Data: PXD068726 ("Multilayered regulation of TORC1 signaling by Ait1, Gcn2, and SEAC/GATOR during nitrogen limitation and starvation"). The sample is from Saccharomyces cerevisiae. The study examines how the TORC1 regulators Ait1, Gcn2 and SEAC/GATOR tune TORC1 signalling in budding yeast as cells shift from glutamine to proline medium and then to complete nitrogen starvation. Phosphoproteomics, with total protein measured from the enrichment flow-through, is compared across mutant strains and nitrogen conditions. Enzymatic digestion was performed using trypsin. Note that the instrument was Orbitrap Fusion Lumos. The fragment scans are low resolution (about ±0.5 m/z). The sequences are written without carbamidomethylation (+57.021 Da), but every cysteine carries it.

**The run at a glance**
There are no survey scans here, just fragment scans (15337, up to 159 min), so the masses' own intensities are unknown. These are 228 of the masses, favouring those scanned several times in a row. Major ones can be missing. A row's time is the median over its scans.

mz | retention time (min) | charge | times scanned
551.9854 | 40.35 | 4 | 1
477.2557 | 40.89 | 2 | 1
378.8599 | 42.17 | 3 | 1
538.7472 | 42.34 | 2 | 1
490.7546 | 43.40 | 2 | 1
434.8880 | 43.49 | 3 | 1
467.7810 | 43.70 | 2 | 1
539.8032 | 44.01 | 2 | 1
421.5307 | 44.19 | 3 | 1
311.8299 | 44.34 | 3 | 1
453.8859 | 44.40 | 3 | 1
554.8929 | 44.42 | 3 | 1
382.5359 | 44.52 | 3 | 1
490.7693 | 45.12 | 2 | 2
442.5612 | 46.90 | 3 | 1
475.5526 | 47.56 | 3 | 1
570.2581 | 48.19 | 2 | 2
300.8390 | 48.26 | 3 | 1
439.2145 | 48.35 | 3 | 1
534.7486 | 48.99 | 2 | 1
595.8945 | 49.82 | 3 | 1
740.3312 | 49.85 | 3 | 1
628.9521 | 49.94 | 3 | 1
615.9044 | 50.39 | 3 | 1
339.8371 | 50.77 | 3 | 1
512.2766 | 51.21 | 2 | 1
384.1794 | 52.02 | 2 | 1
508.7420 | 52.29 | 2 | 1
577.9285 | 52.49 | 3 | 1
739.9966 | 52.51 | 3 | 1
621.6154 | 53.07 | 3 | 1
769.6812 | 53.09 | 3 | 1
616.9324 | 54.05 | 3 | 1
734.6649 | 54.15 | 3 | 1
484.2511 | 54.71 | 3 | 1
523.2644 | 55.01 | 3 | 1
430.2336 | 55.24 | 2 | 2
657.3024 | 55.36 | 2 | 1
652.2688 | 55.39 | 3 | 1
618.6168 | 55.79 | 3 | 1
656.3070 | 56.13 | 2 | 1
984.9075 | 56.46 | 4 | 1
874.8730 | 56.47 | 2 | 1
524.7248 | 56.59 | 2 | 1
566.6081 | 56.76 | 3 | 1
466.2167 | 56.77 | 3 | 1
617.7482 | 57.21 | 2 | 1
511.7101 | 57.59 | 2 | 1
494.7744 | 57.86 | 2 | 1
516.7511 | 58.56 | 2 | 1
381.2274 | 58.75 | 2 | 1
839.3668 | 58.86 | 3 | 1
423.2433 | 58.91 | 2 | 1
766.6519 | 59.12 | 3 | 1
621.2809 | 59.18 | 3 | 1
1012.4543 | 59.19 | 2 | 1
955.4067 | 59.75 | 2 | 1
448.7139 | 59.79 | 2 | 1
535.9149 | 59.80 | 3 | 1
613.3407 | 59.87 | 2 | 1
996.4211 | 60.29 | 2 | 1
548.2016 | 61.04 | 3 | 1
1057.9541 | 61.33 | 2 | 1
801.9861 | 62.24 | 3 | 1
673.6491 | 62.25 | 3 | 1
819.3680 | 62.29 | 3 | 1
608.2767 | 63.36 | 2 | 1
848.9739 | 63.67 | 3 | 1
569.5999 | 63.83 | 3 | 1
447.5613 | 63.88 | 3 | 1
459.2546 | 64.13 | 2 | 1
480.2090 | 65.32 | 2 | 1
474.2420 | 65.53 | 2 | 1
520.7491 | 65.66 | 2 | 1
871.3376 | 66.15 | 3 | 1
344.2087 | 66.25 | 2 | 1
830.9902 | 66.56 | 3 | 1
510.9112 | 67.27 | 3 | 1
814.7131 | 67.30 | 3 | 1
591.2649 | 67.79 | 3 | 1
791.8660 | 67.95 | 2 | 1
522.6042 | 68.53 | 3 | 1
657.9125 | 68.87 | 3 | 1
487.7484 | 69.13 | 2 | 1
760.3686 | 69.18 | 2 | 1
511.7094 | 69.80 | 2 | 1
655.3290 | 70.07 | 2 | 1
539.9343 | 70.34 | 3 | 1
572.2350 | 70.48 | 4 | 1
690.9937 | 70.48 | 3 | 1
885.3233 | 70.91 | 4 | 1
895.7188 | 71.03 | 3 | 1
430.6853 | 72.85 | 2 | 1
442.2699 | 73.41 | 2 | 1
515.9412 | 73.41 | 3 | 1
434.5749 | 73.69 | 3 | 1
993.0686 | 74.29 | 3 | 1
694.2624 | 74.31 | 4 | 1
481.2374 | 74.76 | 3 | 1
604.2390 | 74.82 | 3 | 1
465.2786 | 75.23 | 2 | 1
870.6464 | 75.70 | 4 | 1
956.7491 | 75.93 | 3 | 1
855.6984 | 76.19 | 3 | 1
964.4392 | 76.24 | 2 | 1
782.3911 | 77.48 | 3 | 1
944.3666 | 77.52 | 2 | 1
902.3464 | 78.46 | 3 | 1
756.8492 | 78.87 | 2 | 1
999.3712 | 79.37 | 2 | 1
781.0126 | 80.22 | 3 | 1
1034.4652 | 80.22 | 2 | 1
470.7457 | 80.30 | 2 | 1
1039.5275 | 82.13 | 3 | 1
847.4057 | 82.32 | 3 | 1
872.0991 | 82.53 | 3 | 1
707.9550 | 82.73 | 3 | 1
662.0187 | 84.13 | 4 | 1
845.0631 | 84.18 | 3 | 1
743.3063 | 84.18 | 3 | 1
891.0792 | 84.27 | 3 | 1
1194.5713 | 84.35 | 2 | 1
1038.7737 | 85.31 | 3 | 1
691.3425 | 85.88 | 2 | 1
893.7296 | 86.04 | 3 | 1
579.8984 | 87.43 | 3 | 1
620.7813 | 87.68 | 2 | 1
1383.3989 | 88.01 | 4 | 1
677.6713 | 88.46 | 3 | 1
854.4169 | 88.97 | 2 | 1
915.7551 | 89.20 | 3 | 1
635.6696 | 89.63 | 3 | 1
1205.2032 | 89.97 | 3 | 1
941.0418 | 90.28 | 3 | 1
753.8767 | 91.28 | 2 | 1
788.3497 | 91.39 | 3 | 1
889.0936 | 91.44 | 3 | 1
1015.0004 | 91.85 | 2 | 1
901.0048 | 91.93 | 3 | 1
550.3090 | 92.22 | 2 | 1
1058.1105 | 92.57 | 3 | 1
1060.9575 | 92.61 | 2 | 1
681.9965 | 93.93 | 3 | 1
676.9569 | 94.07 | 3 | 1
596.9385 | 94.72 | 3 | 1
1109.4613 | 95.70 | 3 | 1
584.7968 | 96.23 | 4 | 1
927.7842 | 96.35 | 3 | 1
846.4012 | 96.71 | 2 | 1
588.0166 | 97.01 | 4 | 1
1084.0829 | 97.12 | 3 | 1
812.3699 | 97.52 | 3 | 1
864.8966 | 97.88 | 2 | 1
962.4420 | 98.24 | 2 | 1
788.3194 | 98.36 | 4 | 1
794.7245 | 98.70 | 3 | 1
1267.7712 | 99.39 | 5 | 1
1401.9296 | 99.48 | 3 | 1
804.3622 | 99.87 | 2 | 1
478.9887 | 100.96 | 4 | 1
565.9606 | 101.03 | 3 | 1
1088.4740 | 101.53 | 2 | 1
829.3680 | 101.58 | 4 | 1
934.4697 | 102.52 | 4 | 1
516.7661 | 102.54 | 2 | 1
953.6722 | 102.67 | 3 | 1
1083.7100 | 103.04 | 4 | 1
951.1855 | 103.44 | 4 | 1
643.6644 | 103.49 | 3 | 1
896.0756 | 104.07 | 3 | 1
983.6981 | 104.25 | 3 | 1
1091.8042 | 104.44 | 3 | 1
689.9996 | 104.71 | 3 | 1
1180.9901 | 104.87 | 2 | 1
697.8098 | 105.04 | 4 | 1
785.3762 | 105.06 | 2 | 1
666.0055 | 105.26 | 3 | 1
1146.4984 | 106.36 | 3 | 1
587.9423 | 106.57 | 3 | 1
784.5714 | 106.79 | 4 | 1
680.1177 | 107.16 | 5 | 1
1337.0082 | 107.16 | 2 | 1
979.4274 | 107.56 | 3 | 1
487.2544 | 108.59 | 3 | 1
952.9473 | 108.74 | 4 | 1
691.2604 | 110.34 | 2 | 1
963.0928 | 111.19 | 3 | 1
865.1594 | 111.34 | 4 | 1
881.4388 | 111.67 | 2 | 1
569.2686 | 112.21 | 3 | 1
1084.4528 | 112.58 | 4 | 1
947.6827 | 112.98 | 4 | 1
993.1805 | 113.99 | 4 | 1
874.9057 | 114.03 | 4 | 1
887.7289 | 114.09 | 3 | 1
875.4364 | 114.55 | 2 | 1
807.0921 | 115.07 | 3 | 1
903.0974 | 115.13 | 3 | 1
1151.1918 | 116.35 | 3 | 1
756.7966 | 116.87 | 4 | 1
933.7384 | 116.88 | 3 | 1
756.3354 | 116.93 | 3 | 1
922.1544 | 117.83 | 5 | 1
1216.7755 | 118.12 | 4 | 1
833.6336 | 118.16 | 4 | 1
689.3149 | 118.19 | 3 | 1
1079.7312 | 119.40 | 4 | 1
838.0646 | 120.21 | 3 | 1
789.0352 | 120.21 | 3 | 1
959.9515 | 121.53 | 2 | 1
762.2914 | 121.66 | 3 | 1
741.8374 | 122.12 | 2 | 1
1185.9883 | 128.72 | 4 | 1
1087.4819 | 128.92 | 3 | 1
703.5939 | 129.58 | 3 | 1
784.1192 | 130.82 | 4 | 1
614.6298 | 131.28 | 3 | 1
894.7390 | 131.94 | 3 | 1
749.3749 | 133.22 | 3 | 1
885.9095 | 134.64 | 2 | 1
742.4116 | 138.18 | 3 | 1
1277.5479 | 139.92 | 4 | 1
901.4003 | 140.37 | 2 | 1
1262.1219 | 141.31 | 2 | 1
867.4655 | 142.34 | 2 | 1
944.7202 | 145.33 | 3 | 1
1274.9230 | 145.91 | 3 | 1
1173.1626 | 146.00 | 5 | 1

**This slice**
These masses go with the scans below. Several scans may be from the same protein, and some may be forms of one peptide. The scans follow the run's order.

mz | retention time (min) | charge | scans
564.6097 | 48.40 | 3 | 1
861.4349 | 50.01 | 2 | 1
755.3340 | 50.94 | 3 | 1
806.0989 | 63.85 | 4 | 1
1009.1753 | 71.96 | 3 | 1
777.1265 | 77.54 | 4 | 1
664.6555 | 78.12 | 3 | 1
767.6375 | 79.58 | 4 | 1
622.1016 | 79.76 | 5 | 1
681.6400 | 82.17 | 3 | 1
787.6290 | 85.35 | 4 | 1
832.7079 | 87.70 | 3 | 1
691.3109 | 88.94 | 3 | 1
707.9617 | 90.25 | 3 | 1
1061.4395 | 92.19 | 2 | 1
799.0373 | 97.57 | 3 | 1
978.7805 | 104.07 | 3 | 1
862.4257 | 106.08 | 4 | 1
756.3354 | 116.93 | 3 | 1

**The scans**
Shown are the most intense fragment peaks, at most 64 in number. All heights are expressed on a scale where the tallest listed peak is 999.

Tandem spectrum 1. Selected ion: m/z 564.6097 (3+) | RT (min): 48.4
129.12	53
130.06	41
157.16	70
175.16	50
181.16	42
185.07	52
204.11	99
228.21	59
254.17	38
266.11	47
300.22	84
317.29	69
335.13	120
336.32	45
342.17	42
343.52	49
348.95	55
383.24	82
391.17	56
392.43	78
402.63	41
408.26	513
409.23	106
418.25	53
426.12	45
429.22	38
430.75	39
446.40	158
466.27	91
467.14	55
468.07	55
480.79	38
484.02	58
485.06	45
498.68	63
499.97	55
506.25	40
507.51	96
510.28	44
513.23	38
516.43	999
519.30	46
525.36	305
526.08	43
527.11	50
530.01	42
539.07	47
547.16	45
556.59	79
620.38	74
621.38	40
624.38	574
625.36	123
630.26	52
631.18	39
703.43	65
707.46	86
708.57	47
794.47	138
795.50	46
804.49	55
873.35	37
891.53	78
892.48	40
Proposed peptides:
  KHSPPSS[+79.9663]PSSTTTLGK	uncertain
  KHS[+79.9663]PPSSPSSTTTLGK	uncertain
  KHSPPS[+79.9663]SPSSTTTLGK	outside chance
The site of the modification is ambiguous.
From: Enhancer of mRNA-decapping protein 1 (EDC1, P53080)
Annotated peaks (top candidate):
- 129.12: y1-18
- 204.11: y2
- 266.11: b2
- 300.22: y3-17 or b8(3+)
- 317.29: y3
- 335.13: b3-18
- 418.25: y4
- 446.40: y9(2+)
- 480.79: y10-98(2+)
- 620.38: y6
- 703.43: b7-98
- 707.46: y7
- 708.57: y7 iso1
- 794.47: y8
- 795.50: y8 iso1
- 891.53: y9
- 892.48: y9 iso1

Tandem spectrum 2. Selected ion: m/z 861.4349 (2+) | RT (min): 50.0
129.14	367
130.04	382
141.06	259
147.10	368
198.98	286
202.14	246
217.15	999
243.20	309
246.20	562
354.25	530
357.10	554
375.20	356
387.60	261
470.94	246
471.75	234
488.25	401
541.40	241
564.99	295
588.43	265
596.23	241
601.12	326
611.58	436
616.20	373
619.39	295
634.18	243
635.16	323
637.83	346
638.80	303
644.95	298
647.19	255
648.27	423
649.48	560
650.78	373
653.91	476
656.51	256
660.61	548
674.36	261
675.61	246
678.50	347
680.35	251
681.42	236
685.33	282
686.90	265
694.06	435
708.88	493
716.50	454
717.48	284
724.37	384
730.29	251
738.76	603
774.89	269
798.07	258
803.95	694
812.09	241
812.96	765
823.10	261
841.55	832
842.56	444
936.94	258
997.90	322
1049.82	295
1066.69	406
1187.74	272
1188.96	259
Proposed peptides:
  SEANSS[+79.9663]PKPQKLEVK	favoured
  SEANS[+79.9663]SPKPQKLEVK	outside chance
The site of the modification is ambiguous.
From: Protein SKG3 (SKG3, Q06315)
Annotated peaks (top candidate):
- 129.14: y1-18
- 147.10: y1
- 198.98: b2-18
- 217.15: b2
- 246.20: y2
- 375.20: y3
- 488.25: y4
- 674.36: b12(2+)
- 841.55: y7
- 842.56: y7 iso1
- 1066.69: y9

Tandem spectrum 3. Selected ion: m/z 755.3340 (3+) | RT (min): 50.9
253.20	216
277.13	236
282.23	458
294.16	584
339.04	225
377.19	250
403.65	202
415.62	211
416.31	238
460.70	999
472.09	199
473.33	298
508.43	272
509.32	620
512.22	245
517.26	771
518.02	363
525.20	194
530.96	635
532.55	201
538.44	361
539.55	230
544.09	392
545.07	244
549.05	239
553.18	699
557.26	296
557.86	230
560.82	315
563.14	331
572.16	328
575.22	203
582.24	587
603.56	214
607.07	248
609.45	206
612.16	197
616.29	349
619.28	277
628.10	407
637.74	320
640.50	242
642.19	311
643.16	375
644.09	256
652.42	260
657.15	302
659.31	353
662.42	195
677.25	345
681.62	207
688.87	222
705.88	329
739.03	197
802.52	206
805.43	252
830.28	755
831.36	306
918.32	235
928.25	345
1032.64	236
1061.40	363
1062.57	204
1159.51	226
Proposed peptides:
  HRPGDIENNAGSS[+79.9663]PDSATTEK at M+1	uncertain
  HRPGDIENNAGSSPDS[+79.9663]ATTEK at M+1	outside chance
  HRPGDIENNAGSSPDSAT[+79.9663]TEK at M+1	outside chance
  HRPGDIENNAGSSPDSATT[+79.9663]EK at M+1	outside chance
The site of the modification is ambiguous.
From: ATP-dependent permease PDR15 (PDR15, Q04182)
Annotated peaks (top candidate):
- 277.13: b2-17
- 282.23: b5(2+)
- 294.16: b2
- 377.19: y3
- 508.43: y9(2+) or b9-18(2+)
- 517.26: b9(2+)
- 549.05: y5
- 553.18: b10(2+)
- 563.14: b5
- 619.28: y6-17
- 659.31: b13-98(2+) or b6-17
- 805.43: b7
- 1159.51: y11

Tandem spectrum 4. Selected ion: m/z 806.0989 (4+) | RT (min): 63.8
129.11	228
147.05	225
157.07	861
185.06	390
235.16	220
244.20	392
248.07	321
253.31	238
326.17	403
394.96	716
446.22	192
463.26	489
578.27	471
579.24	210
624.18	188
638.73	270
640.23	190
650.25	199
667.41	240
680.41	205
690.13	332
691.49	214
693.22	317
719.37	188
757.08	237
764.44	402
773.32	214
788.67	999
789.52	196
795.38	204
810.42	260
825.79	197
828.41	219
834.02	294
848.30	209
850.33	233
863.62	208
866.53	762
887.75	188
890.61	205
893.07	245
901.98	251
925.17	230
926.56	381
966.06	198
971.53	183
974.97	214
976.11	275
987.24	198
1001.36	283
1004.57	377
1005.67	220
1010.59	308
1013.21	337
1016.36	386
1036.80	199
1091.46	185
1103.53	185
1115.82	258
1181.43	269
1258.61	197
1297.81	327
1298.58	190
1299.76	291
Proposed peptides:
  LADQT[+79.9663]PHDDNSENCPNRSGGSTPLDSQTK	uncertain
  LADQTPHDDNS[+79.9663]ENCPNRSGGSTPLDSQTK	outside chance
  LADQTPHDDNSENCPNRSGGST[+79.9663]PLDSQTK	outside chance
  LADQTPHDDNSENCPNRS[+79.9663]GGSTPLDSQTK	outside chance
The site of the modification is ambiguous.
From: Bud neck protein 5 (BNI5, P53890)
Annotated peaks (top candidate):
- 129.11: y1-18
- 147.05: y1
- 157.07: a2
- 185.06: b2
- 248.07: y2
- 394.96: y7(2+)
- 446.22: y4-17
- 463.26: y4
- 578.27: y5
- 579.24: y5 iso1
- 650.25: y18(3+)
- 667.41: y13(2+)
- 691.49: y6
- 773.32: y15(2+)
- 788.67: y7
- 789.52: y7 iso1
- 887.75: b15(2+)
- 1013.21: y27(3+)
- 1036.80: y28(3+)
- 1258.61: y23(2+)

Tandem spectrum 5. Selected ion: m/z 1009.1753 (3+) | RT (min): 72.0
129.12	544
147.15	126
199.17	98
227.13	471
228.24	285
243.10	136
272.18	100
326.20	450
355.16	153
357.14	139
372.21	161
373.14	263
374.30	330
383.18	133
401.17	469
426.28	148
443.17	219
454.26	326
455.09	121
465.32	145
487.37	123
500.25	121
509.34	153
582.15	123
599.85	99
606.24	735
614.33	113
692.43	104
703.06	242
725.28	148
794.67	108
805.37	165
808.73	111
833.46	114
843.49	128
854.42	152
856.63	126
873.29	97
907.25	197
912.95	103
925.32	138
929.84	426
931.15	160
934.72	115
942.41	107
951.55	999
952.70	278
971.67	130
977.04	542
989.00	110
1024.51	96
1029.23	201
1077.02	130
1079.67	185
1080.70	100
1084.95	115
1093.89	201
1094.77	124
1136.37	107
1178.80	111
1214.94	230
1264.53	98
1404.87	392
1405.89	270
Proposed peptides:
  SDS[+79.9663]EVNQEAKPEVKPEVKPETHINLK	uncertain
  S[+79.9663]DSEVNQEAKPEVKPEVKPETHINLK	uncertain
The site of the modification is ambiguous.
From: Ubiquitin-like protein SMT3 (SMT3, Q12306)
Annotated peaks (top candidate):
- 129.12: y1-18
- 147.15: y1
- 272.18: b3-98
- 374.30: y3
- 401.17: b4-98
- 487.37: y4
- 500.25: b5-98
- 606.24: y5-18
- 614.33: b6-98
- 703.06: y12(2+)
- 725.28: y6
- 843.49: y22(3+)
- 854.42: y7
- 925.32: b17-98(2+)
- 929.84: y16(2+)
- 942.41: b9-98
- 951.55: y8
- 952.70: y8 iso1
- 989.00: b18-98(2+)
- 1029.23: y18(2+) or b18-18(2+)
- 1079.67: y9
- 1080.70: y9 iso1
- 1093.89: y19(2+)
- 1178.80: y10
- 1214.94: y21(2+)
- 1264.53: y22(2+)
- 1404.87: y12
- 1405.89: y12 iso1

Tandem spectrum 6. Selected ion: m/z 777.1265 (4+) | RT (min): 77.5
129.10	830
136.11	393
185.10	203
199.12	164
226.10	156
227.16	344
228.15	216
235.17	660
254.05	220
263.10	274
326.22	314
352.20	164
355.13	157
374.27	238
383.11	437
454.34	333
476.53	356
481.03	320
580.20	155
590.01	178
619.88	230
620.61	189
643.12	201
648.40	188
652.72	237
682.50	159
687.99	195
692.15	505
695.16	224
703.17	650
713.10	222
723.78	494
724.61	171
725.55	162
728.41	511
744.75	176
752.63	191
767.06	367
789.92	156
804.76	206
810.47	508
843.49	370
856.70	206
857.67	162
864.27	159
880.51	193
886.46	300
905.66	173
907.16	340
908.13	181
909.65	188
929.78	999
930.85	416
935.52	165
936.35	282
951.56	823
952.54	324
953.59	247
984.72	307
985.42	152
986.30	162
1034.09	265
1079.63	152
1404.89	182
Proposed peptides:
  S[+79.9663]DS[+79.9663]EVNQEAKPEVKPEVKPETHINLK	secure
From: Ubiquitin-like protein SMT3 (SMT3, Q12306)
Annotated peaks:
- 129.10: y1-18
- 185.10: b2-98
- 352.20: b3-98
- 374.27: y3
- 476.53: y8(2+)
- 481.03: b4-98
- 580.20: b5-98
- 590.01: y10(2+)
- 703.17: y12(2+)
- 752.63: precursor-98(4+)
- 767.06: y13(2+)
- 810.47: y21(3+)
- 843.49: y22(3+)
- 886.46: y23(3+)
- 929.78: y16(2+)
- 951.56: y8
- 952.54: y8 iso1
- 1079.63: y9
- 1404.89: y12

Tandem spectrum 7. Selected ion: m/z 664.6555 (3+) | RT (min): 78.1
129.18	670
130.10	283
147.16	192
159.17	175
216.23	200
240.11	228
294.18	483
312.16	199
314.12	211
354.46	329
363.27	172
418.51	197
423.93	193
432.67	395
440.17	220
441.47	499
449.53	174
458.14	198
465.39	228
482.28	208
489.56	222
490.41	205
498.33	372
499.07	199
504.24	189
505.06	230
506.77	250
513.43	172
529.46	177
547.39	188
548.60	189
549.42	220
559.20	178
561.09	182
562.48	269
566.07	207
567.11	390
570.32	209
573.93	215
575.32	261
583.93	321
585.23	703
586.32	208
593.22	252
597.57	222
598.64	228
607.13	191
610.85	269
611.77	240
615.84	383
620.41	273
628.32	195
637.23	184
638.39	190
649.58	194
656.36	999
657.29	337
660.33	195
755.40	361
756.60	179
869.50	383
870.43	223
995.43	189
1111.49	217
Proposed peptides:
  KRSDVS[+79.9663]QNQNVASGFFK	probable
  KRS[+79.9663]DVSQNQNVASGFFK	outside chance
The site of the modification is ambiguous.
From: Serine/threonine-protein kinase KSP1 (KSP1, P38691)
Annotated peaks (top candidate):
- 129.18: y1-18
- 147.16: y1
- 294.18: y2
- 441.47: b7(2+) or y3
- 449.53: b8-98(2+)
- 498.33: y4
- 513.43: b9-98(2+)
- 562.48: b9(2+)
- 567.11: b15(3+)
- 570.32: b10-98(2+)
- 585.23: y5
- 620.41: y11(2+)
- 638.39: y6-18
- 656.36: y6
- 657.29: y6 iso1
- 755.40: y7
- 869.50: y8
- 870.43: y8 iso1
- 995.43: b8
- 1111.49: y10

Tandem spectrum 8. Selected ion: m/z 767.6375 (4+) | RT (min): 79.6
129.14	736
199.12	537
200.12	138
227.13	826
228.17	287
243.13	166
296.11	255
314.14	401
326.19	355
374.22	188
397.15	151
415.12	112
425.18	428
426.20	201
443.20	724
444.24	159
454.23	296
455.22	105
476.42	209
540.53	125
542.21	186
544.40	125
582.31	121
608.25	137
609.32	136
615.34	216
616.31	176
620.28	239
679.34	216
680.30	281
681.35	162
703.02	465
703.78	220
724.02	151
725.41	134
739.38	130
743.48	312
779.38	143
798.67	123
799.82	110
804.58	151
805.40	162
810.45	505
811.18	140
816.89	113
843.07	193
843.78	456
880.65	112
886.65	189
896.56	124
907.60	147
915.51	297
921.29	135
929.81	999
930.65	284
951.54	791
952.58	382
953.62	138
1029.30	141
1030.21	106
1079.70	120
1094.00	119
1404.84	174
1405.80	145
Compared with scan 6, this peptide measures about 37.96 Da lighter. Recurring here: that scan's y3, y8, y8(2+), y9, y12(2+), y16(2+) and y21(3+).
Proposed peptides:
  [+42.0106]-S[+79.9663]DSEVNQEAKPEVKPEVKPETHINLK	uncertain
  [+42.0106]-SDS[+79.9663]EVNQEAKPEVKPEVKPETHINLK	uncertain
The site of the modification is ambiguous.
From: Ubiquitin-like protein SMT3 (SMT3, Q12306)
Annotated peaks (top candidate):
- 129.14: y1-18
- 227.13: b2-98
- 243.13: y2-17
- 314.14: b3-98
- 374.22: y3
- 443.20: b4-98
- 444.24: b4-98 iso1
- 476.42: y8(2+)
- 540.53: y9(2+)
- 542.21: b5-98
- 620.28: y16(3+)
- 703.02: y12(2+)
- 725.41: y6
- 743.48: precursor-98(4+)
- 810.45: y21(3+)
- 816.89: y14(2+)
- 896.56: b16-98(2+)
- 915.51: y24(3+)
- 929.81: y16(2+)
- 951.54: y8
- 952.58: y8 iso1
- 1029.30: y18(2+)
- 1079.70: y9
- 1094.00: y19(2+)
- 1404.84: y12 or b24(2+)

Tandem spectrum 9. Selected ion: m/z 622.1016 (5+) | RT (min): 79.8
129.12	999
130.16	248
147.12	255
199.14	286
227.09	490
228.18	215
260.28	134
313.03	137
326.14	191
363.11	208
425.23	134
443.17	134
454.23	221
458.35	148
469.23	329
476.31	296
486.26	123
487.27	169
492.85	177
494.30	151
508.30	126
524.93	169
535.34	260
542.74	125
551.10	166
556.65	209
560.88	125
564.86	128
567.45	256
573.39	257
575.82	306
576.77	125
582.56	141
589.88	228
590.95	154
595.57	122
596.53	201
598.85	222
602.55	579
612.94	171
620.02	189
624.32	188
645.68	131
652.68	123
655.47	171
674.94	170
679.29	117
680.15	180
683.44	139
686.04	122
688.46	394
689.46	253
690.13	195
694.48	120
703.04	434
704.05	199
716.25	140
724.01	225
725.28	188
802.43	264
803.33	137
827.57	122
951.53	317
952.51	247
Proposed peptides:
  S[+79.9663]DS[+79.9663]EVNQEAKPEVKPEVKPETHINLK at M+1	favoured
  S[+79.9663]DS[+79.9663]EVN[+0.9840]QEAKPEVKPEVKPETHINLK	outside chance
Either deamidation, or the instrument picked a heavier isotope.
From: Ubiquitin-like protein SMT3 (SMT3, Q12306)
Annotated peaks (top candidate):
- 129.12: y1-18
- 147.12: y1
- 260.28: y2
- 469.23: y4-18
- 487.27: y4
- 575.82: b10-98(2+)
- 602.55: precursor-98(5+)
- 624.32: y5
- 703.04: y12(2+)
- 725.28: y6
- 802.43: b14-98(2+)
- 951.53: y8
- 952.51: y8 iso1

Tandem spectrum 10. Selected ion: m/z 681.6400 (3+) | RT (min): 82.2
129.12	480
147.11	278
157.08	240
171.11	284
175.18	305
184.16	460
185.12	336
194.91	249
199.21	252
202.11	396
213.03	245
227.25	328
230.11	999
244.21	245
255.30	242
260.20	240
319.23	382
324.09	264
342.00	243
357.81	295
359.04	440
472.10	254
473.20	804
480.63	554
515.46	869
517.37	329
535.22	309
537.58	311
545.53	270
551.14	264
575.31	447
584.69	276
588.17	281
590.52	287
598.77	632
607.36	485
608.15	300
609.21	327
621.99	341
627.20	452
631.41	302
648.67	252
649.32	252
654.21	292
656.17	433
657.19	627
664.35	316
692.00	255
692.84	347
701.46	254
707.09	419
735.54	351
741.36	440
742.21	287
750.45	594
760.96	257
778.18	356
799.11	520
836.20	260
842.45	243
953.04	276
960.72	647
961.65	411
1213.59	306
Proposed peptides:
  NDESPSTPSS[+79.9663]PKFDQGLR at M+1	probable
  NDESPSTPS[+79.9663]SPKFDQGLR at M+1	outside chance
The site of the modification is ambiguous.
From: Protein SKG3 (SKG3, Q06315)
Annotated peaks (top candidate):
- 157.08: y1-18
- 175.18: y1
- 202.11: a2
- 213.03: b2-17
- 230.11: b2
- 342.00: b3-17
- 359.04: b3
- 473.20: y4
- 588.17: y5
- 590.52: b11(2+)
- 648.67: precursor-98(3+)
- 654.21: b12(2+)
- 656.17: y11(2+)
- 701.46: y13-98(2+)
- 707.09: y12(2+)
- 735.54: y6
- 750.45: y13(2+)
- 799.11: y14(2+)
- 842.45: y15(2+)
- 960.72: y8
- 961.65: y8 iso1

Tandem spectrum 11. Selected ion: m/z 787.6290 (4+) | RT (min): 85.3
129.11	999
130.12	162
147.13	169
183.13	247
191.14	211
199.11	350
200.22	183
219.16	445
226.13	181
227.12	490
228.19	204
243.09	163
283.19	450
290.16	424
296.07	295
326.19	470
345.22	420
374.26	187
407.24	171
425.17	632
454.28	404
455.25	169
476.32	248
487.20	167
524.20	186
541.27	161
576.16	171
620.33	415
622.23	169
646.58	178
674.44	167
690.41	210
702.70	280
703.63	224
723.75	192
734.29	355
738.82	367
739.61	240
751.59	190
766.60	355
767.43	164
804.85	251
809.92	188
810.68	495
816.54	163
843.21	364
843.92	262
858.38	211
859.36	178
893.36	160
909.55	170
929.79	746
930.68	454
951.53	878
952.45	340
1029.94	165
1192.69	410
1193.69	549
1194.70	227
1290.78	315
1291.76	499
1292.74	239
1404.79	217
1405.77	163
Against scan 6, the neutral mass is about 42.01 Da heavier. The peaks in common include that scan's y3, y8, y8(2+), y12, y16(2+) and y22(3+).
Proposed peptides:
  [+42.0106]-S[+79.9663]DS[+79.9663]EVNQEAKPEVKPEVKPETHINLK	secure
From: Ubiquitin-like protein SMT3 (SMT3, Q12306)
Annotated peaks:
- 129.11: y1-18
- 147.13: y1
- 227.12: b2-98
- 243.09: y2-17
- 374.26: y3
- 476.32: y8(2+)
- 487.20: y4
- 620.33: y16(3+)
- 622.23: b5-98
- 690.41: b17(3+)
- 816.54: y14(2+)
- 843.21: y22(3+)
- 929.79: y16(2+)
- 951.53: y8
- 952.45: y8 iso1
- 1404.79: y12
- 1405.77: y12 iso1

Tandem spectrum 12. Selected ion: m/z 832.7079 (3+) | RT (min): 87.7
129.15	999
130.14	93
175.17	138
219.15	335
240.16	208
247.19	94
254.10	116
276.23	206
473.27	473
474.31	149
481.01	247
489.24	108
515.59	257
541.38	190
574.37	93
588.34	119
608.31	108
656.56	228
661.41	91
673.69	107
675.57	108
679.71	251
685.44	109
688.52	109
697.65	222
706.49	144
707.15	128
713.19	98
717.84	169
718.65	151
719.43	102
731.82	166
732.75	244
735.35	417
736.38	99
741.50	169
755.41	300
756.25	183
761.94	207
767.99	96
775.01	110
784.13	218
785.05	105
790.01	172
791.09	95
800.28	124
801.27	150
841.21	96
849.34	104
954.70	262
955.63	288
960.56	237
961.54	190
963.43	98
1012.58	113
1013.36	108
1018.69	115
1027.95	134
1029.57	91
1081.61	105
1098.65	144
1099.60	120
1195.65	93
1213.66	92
Proposed peptides:
  VFKNDESPST[+79.9663]PSS[+79.9663]PKFDQGLR	favoured
  VFKNDESPS[+79.9663]TPSS[+79.9663]PKFDQGLR	outside chance
  VFKNDES[+79.9663]PSTPSS[+79.9663]PKFDQGLR	outside chance
The site of the modification is ambiguous.
From: Protein SKG3 (SKG3, Q06315)
Annotated peaks (top candidate):
- 175.17: y1
- 219.15: a2
- 247.19: b2
- 473.27: y4
- 474.31: y4 iso1
- 481.01: y8(2+)
- 489.24: b4
- 588.34: y5
- 656.56: y11(2+)
- 685.44: b12(2+)
- 735.35: y6
- 736.38: y6 iso1
- 741.50: y13-98(2+)
- 800.28: precursor-98(3+)
- 960.56: y8
- 963.43: b17-98(2+)
- 1012.58: b17(2+) or y18-98(2+)
- 1029.57: y9-98
- 1213.66: y11-98

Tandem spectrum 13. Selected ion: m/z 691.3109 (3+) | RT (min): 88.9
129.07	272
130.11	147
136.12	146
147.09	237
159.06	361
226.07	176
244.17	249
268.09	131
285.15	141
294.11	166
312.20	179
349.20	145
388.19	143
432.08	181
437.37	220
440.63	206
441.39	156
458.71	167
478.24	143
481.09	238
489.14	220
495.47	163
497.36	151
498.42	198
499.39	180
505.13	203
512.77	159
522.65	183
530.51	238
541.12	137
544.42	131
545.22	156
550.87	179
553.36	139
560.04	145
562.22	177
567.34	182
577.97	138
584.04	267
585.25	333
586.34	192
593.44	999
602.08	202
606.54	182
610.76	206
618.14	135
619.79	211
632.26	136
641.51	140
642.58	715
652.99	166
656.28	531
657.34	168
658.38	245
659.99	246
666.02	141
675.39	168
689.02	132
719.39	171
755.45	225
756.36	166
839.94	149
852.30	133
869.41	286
Against scan 7, this peptide measures about 79.97 Da heavier. Recurring here: that scan's y1, y2, y5, y6, y7 and y8.
Proposed peptides:
  KRS[+79.9663]DVS[+79.9663]QNQNVASGFFK	secure
From: Serine/threonine-protein kinase KSP1 (KSP1, P38691)
Annotated peaks:
- 129.07: y1-18
- 147.09: y1
- 285.15: b2
- 294.11: y2
- 489.14: b8-98(2+)
- 553.36: b9-98(2+)
- 585.25: y5
- 642.58: b16(3+)
- 656.28: y6
- 657.34: y6 iso1
- 659.99: b11-98(2+)
- 755.45: y7
- 869.41: y8

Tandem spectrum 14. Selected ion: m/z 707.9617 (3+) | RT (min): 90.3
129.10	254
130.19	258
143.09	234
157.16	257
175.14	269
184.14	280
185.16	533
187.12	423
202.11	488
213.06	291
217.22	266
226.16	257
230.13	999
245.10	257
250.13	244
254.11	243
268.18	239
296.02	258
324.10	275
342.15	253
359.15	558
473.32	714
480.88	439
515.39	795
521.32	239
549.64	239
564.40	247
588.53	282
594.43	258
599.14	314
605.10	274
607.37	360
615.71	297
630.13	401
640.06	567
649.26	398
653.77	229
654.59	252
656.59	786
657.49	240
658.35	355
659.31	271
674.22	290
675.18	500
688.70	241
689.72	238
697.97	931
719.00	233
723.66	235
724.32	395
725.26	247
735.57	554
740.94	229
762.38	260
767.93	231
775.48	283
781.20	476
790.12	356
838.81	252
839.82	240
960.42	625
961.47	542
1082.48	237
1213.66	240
Proposed peptides:
  NDESPST[+79.9663]PSS[+79.9663]PKFDQGLR	favoured
  NDESPS[+79.9663]TPSS[+79.9663]PKFDQGLR	outside chance
The site of the modification is ambiguous.
From: Protein SKG3 (SKG3, Q06315)
Annotated peaks (top candidate):
- 157.16: y1-18
- 175.14: y1
- 202.11: a2
- 213.06: b2-17
- 230.13: b2
- 342.15: b3-17
- 359.15: b3
- 473.32: y4
- 480.88: y8(2+)
- 515.39: y9-98(2+)
- 564.40: y9(2+)
- 588.53: y5
- 607.37: y11-98(2+) or y10(2+)
- 630.13: b11(2+) or b6
- 656.59: y11(2+)
- 675.18: precursor-98(3+)
- 697.97: y12-98(2+)
- 719.00: b13-98(2+)
- 735.57: y6
- 767.93: b13(2+)
- 790.12: y14-98(2+) or y13(2+)
- 838.81: y14(2+)
- 960.42: y8
- 1213.66: y11-98

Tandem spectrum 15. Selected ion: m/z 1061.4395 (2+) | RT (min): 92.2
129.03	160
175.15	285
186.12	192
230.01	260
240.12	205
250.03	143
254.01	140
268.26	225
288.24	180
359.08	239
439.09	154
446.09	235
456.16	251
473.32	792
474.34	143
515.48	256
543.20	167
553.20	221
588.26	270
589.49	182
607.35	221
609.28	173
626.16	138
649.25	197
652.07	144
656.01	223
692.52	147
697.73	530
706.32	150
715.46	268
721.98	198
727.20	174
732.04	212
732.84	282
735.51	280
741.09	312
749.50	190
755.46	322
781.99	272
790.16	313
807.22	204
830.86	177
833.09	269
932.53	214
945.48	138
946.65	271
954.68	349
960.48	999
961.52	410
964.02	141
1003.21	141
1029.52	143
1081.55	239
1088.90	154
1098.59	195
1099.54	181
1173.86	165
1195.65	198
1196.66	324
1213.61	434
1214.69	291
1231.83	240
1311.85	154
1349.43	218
Proposed peptides:
  NDESPST[+79.9663]PSS[+79.9663]PKFDQGLR	favoured
  NDESPS[+79.9663]TPSS[+79.9663]PKFDQGLR	outside chance
The site of the modification is ambiguous.
From: Protein SKG3 (SKG3, Q06315)
Annotated peaks (top candidate):
- 175.15: y1
- 230.01: b2
- 288.24: y2
- 359.08: b3
- 446.09: b4
- 473.32: y4
- 474.34: y4 iso1
- 515.48: y9-98(2+)
- 543.20: b5
- 588.26: y5
- 607.35: y11-98(2+)
- 697.73: y12-98(2+)
- 735.51: y6
- 790.16: y14-98(2+) or y13(2+)
- 960.48: y8
- 961.52: y8 iso1
- 1029.52: y9-98
- 1213.61: y11-98

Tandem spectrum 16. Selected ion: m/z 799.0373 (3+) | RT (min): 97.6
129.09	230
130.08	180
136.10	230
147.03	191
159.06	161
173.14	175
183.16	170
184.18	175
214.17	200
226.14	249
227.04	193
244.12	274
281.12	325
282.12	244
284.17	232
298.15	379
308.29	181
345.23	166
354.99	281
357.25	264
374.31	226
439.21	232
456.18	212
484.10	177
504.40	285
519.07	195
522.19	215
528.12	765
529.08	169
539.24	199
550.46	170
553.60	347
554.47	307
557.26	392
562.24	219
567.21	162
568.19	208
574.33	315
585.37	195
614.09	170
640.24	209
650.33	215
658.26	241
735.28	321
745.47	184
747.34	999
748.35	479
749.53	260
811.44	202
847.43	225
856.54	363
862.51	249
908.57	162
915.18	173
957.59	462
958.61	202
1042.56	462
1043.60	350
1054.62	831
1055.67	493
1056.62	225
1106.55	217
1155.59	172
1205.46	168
Proposed peptides: unidentified

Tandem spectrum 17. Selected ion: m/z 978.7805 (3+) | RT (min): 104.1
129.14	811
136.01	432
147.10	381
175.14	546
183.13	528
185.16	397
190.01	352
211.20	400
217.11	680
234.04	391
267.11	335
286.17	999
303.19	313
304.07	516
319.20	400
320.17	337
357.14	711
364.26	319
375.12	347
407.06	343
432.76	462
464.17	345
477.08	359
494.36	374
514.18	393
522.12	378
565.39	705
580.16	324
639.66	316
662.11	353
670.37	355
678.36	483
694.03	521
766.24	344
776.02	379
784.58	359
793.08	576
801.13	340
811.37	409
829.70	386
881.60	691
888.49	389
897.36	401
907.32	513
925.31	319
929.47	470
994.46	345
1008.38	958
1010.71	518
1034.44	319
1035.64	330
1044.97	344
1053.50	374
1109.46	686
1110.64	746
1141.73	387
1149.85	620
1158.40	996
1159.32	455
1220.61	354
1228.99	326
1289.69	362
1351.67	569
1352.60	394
Proposed peptides:
  TDSAFPLSSKDS[+79.9663]PGINQTTNDITSSDR	favoured
  TDSAFPLS[+79.9663]SKDSPGINQTTNDITSSDR	outside chance
  TDSAFPLSS[+79.9663]KDSPGINQTTNDITSSDR	outside chance
The site of the modification is ambiguous.
From: Histidine permease (HIP1, P06775)
Annotated peaks (top candidate):
- 175.14: y1
- 217.11: b2
- 304.07: b3
- 375.12: b4
- 464.17: y4
- 522.12: b5
- 565.39: y5
- 678.36: y6
- 907.32: y8
- 1008.38: y9
- 1034.44: b10
- 1109.46: y10
- 1158.40: y21(2+) or y22-98(2+)
- 1351.67: y12
- 1352.60: y12 iso1

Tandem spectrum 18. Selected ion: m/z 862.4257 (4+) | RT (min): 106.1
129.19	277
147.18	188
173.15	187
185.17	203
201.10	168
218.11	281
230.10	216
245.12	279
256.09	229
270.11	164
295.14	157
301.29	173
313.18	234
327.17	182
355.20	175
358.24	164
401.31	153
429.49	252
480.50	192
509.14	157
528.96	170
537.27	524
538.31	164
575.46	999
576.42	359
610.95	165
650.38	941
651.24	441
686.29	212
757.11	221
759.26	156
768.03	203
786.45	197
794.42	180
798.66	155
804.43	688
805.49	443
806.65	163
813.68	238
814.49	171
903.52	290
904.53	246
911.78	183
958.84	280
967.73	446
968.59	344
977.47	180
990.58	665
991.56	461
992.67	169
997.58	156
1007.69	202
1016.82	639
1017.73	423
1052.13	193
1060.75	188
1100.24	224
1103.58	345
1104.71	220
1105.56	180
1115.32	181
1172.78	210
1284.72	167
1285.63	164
Proposed peptides:
  TAQVHIPTENEANKS[+79.9663]TDDPSQLSVTQPFIAK	uncertain
  TAQVHIPTENEANKSTDDPS[+79.9663]QLSVTQPFIAK	outside chance
  TAQVHIPTENEANKST[+79.9663]DDPSQLSVTQPFIAK	outside chance
The site of the modification is ambiguous.
From: Bud neck protein 5 (BNI5, P53890)
Annotated peaks (top candidate):
- 129.19: y1-18
- 147.18: y1
- 173.15: b2
- 201.10: y2-17
- 218.11: y2
- 301.29: b3
- 313.18: y3-18
- 537.27: b5
- 538.31: b5 iso1
- 575.46: y5
- 576.42: y5 iso1
- 610.95: b11(2+)
- 650.38: b6
- 651.24: b6 iso1
- 786.45: y7-18
- 804.43: y7
- 805.49: y7 iso1
- 903.52: y8
- 958.84: b17(2+)
- 967.73: b18-98(2+)
- 977.47: b9
- 990.58: y9
- 991.56: y9 iso1
- 1016.82: y27(3+) or b18(2+)
- 1103.58: y10
- 1104.71: y10 iso1
- 1172.78: b21(2+)

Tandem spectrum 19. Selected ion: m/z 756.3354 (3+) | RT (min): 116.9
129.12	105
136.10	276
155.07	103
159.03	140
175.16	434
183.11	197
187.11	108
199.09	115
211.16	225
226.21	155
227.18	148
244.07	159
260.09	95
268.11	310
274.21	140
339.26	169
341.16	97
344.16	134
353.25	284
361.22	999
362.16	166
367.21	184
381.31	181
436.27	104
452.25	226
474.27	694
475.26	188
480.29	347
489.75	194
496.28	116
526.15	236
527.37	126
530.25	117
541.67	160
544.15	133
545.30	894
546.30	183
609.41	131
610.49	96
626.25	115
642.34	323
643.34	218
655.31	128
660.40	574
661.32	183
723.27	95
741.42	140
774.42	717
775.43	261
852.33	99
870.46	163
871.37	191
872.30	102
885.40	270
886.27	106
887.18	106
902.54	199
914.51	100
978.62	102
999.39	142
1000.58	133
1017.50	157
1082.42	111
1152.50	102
Proposed peptides:
  IGPLVEDDS[+79.9663]DEDQNDAISVR	secure
From: Rab guanine nucleotide exchange factor SEC2 (SEC2, P17065)
Annotated peaks:
- 175.16: y1
- 268.11: b3
- 274.21: y2
- 344.16: y3-17
- 353.25: a4
- 361.22: y3
- 362.16: y3 iso1
- 381.31: b4
- 474.27: y4
- 475.26: y4 iso1
- 480.29: b5
- 545.30: y5
- 546.30: y5 iso1
- 609.41: b6
- 642.34: y6-18
- 660.40: y6
- 661.32: y6 iso1
- 774.42: y7
- 775.43: y7 iso1
- 885.40: y8-17 or y15-18(2+)
- 902.54: y8
- 1017.50: y9
- 1152.50: b11-98

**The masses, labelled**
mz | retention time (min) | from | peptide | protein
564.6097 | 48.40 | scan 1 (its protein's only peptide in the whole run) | KHSPPSS[+79.9663]PSSTTTLGK (site uncertain) | EDC1 (rests on one peptide)
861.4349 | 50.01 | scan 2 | SEANSS[+79.9663]PKPQKLEVK (site uncertain) | SKG3
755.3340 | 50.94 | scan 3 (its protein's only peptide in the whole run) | HRPGDIENNAGSS[+79.9663]PDSATTEK at M+1 (site uncertain) | PDR15 (rests on one peptide)
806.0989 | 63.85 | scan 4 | LADQT[+79.9663]PHDDNSENCPNRSGGSTPLDSQTK (site uncertain) | BNI5
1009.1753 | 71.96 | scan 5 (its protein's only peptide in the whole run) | SDS[+79.9663]EVNQEAKPEVKPEVKPETHINLK (site uncertain) | SMT3 (rests on one peptide)
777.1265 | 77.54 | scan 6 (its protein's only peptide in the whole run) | S[+79.9663]DS[+79.9663]EVNQEAKPEVKPEVKPETHINLK | SMT3 (rests on one peptide)
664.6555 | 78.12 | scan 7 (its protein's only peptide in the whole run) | KRSDVS[+79.9663]QNQNVASGFFK (site uncertain) | KSP1 (rests on one peptide)
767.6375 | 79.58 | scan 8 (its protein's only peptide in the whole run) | [+42.0106]-S[+79.9663]DSEVNQEAKPEVKPEVKPETHINLK (site uncertain) | SMT3 (rests on one peptide)
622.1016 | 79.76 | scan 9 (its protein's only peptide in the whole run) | S[+79.9663]DS[+79.9663]EVNQEAKPEVKPEVKPETHINLK at M+1 (uncertain) | SMT3 (rests on one peptide)
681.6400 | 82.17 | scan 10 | NDESPSTPSS[+79.9663]PKFDQGLR at M+1 (site uncertain) | SKG3
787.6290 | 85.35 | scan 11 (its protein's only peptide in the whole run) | [+42.0106]-S[+79.9663]DS[+79.9663]EVNQEAKPEVKPEVKPETHINLK | SMT3 (rests on one peptide)
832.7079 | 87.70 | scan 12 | VFKNDESPST[+79.9663]PSS[+79.9663]PKFDQGLR (site uncertain) | SKG3
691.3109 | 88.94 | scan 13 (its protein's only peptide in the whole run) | KRS[+79.9663]DVS[+79.9663]QNQNVASGFFK | KSP1 (rests on one peptide)
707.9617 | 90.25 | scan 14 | NDESPST[+79.9663]PSS[+79.9663]PKFDQGLR (site uncertain) | SKG3
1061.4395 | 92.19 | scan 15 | NDESPST[+79.9663]PSS[+79.9663]PKFDQGLR (site uncertain) | SKG3
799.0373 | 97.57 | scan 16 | unlabelled | -
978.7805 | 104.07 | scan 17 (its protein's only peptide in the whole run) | TDSAFPLSSKDS[+79.9663]PGINQTTNDITSSDR (site uncertain) | HIP1 (rests on one peptide)
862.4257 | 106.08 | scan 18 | TAQVHIPTENEANKS[+79.9663]TDDPSQLSVTQPFIAK (site uncertain) | BNI5
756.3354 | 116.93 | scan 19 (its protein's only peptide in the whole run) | IGPLVEDDS[+79.9663]DEDQNDAISVR | SEC2 (rests on one peptide)

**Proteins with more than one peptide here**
- Scans 2, 10, 12, 14 and 15: 3 peptides of Protein SKG3 (SKG3, Q06315). These scans cover residues 19-39 and 628-642 of its 1026 residues.
- Scans 4 and 18: 2 peptides of Bud neck protein 5 (BNI5, P53890). These scans cover residues 83-113 and 253-281 of its 448 residues.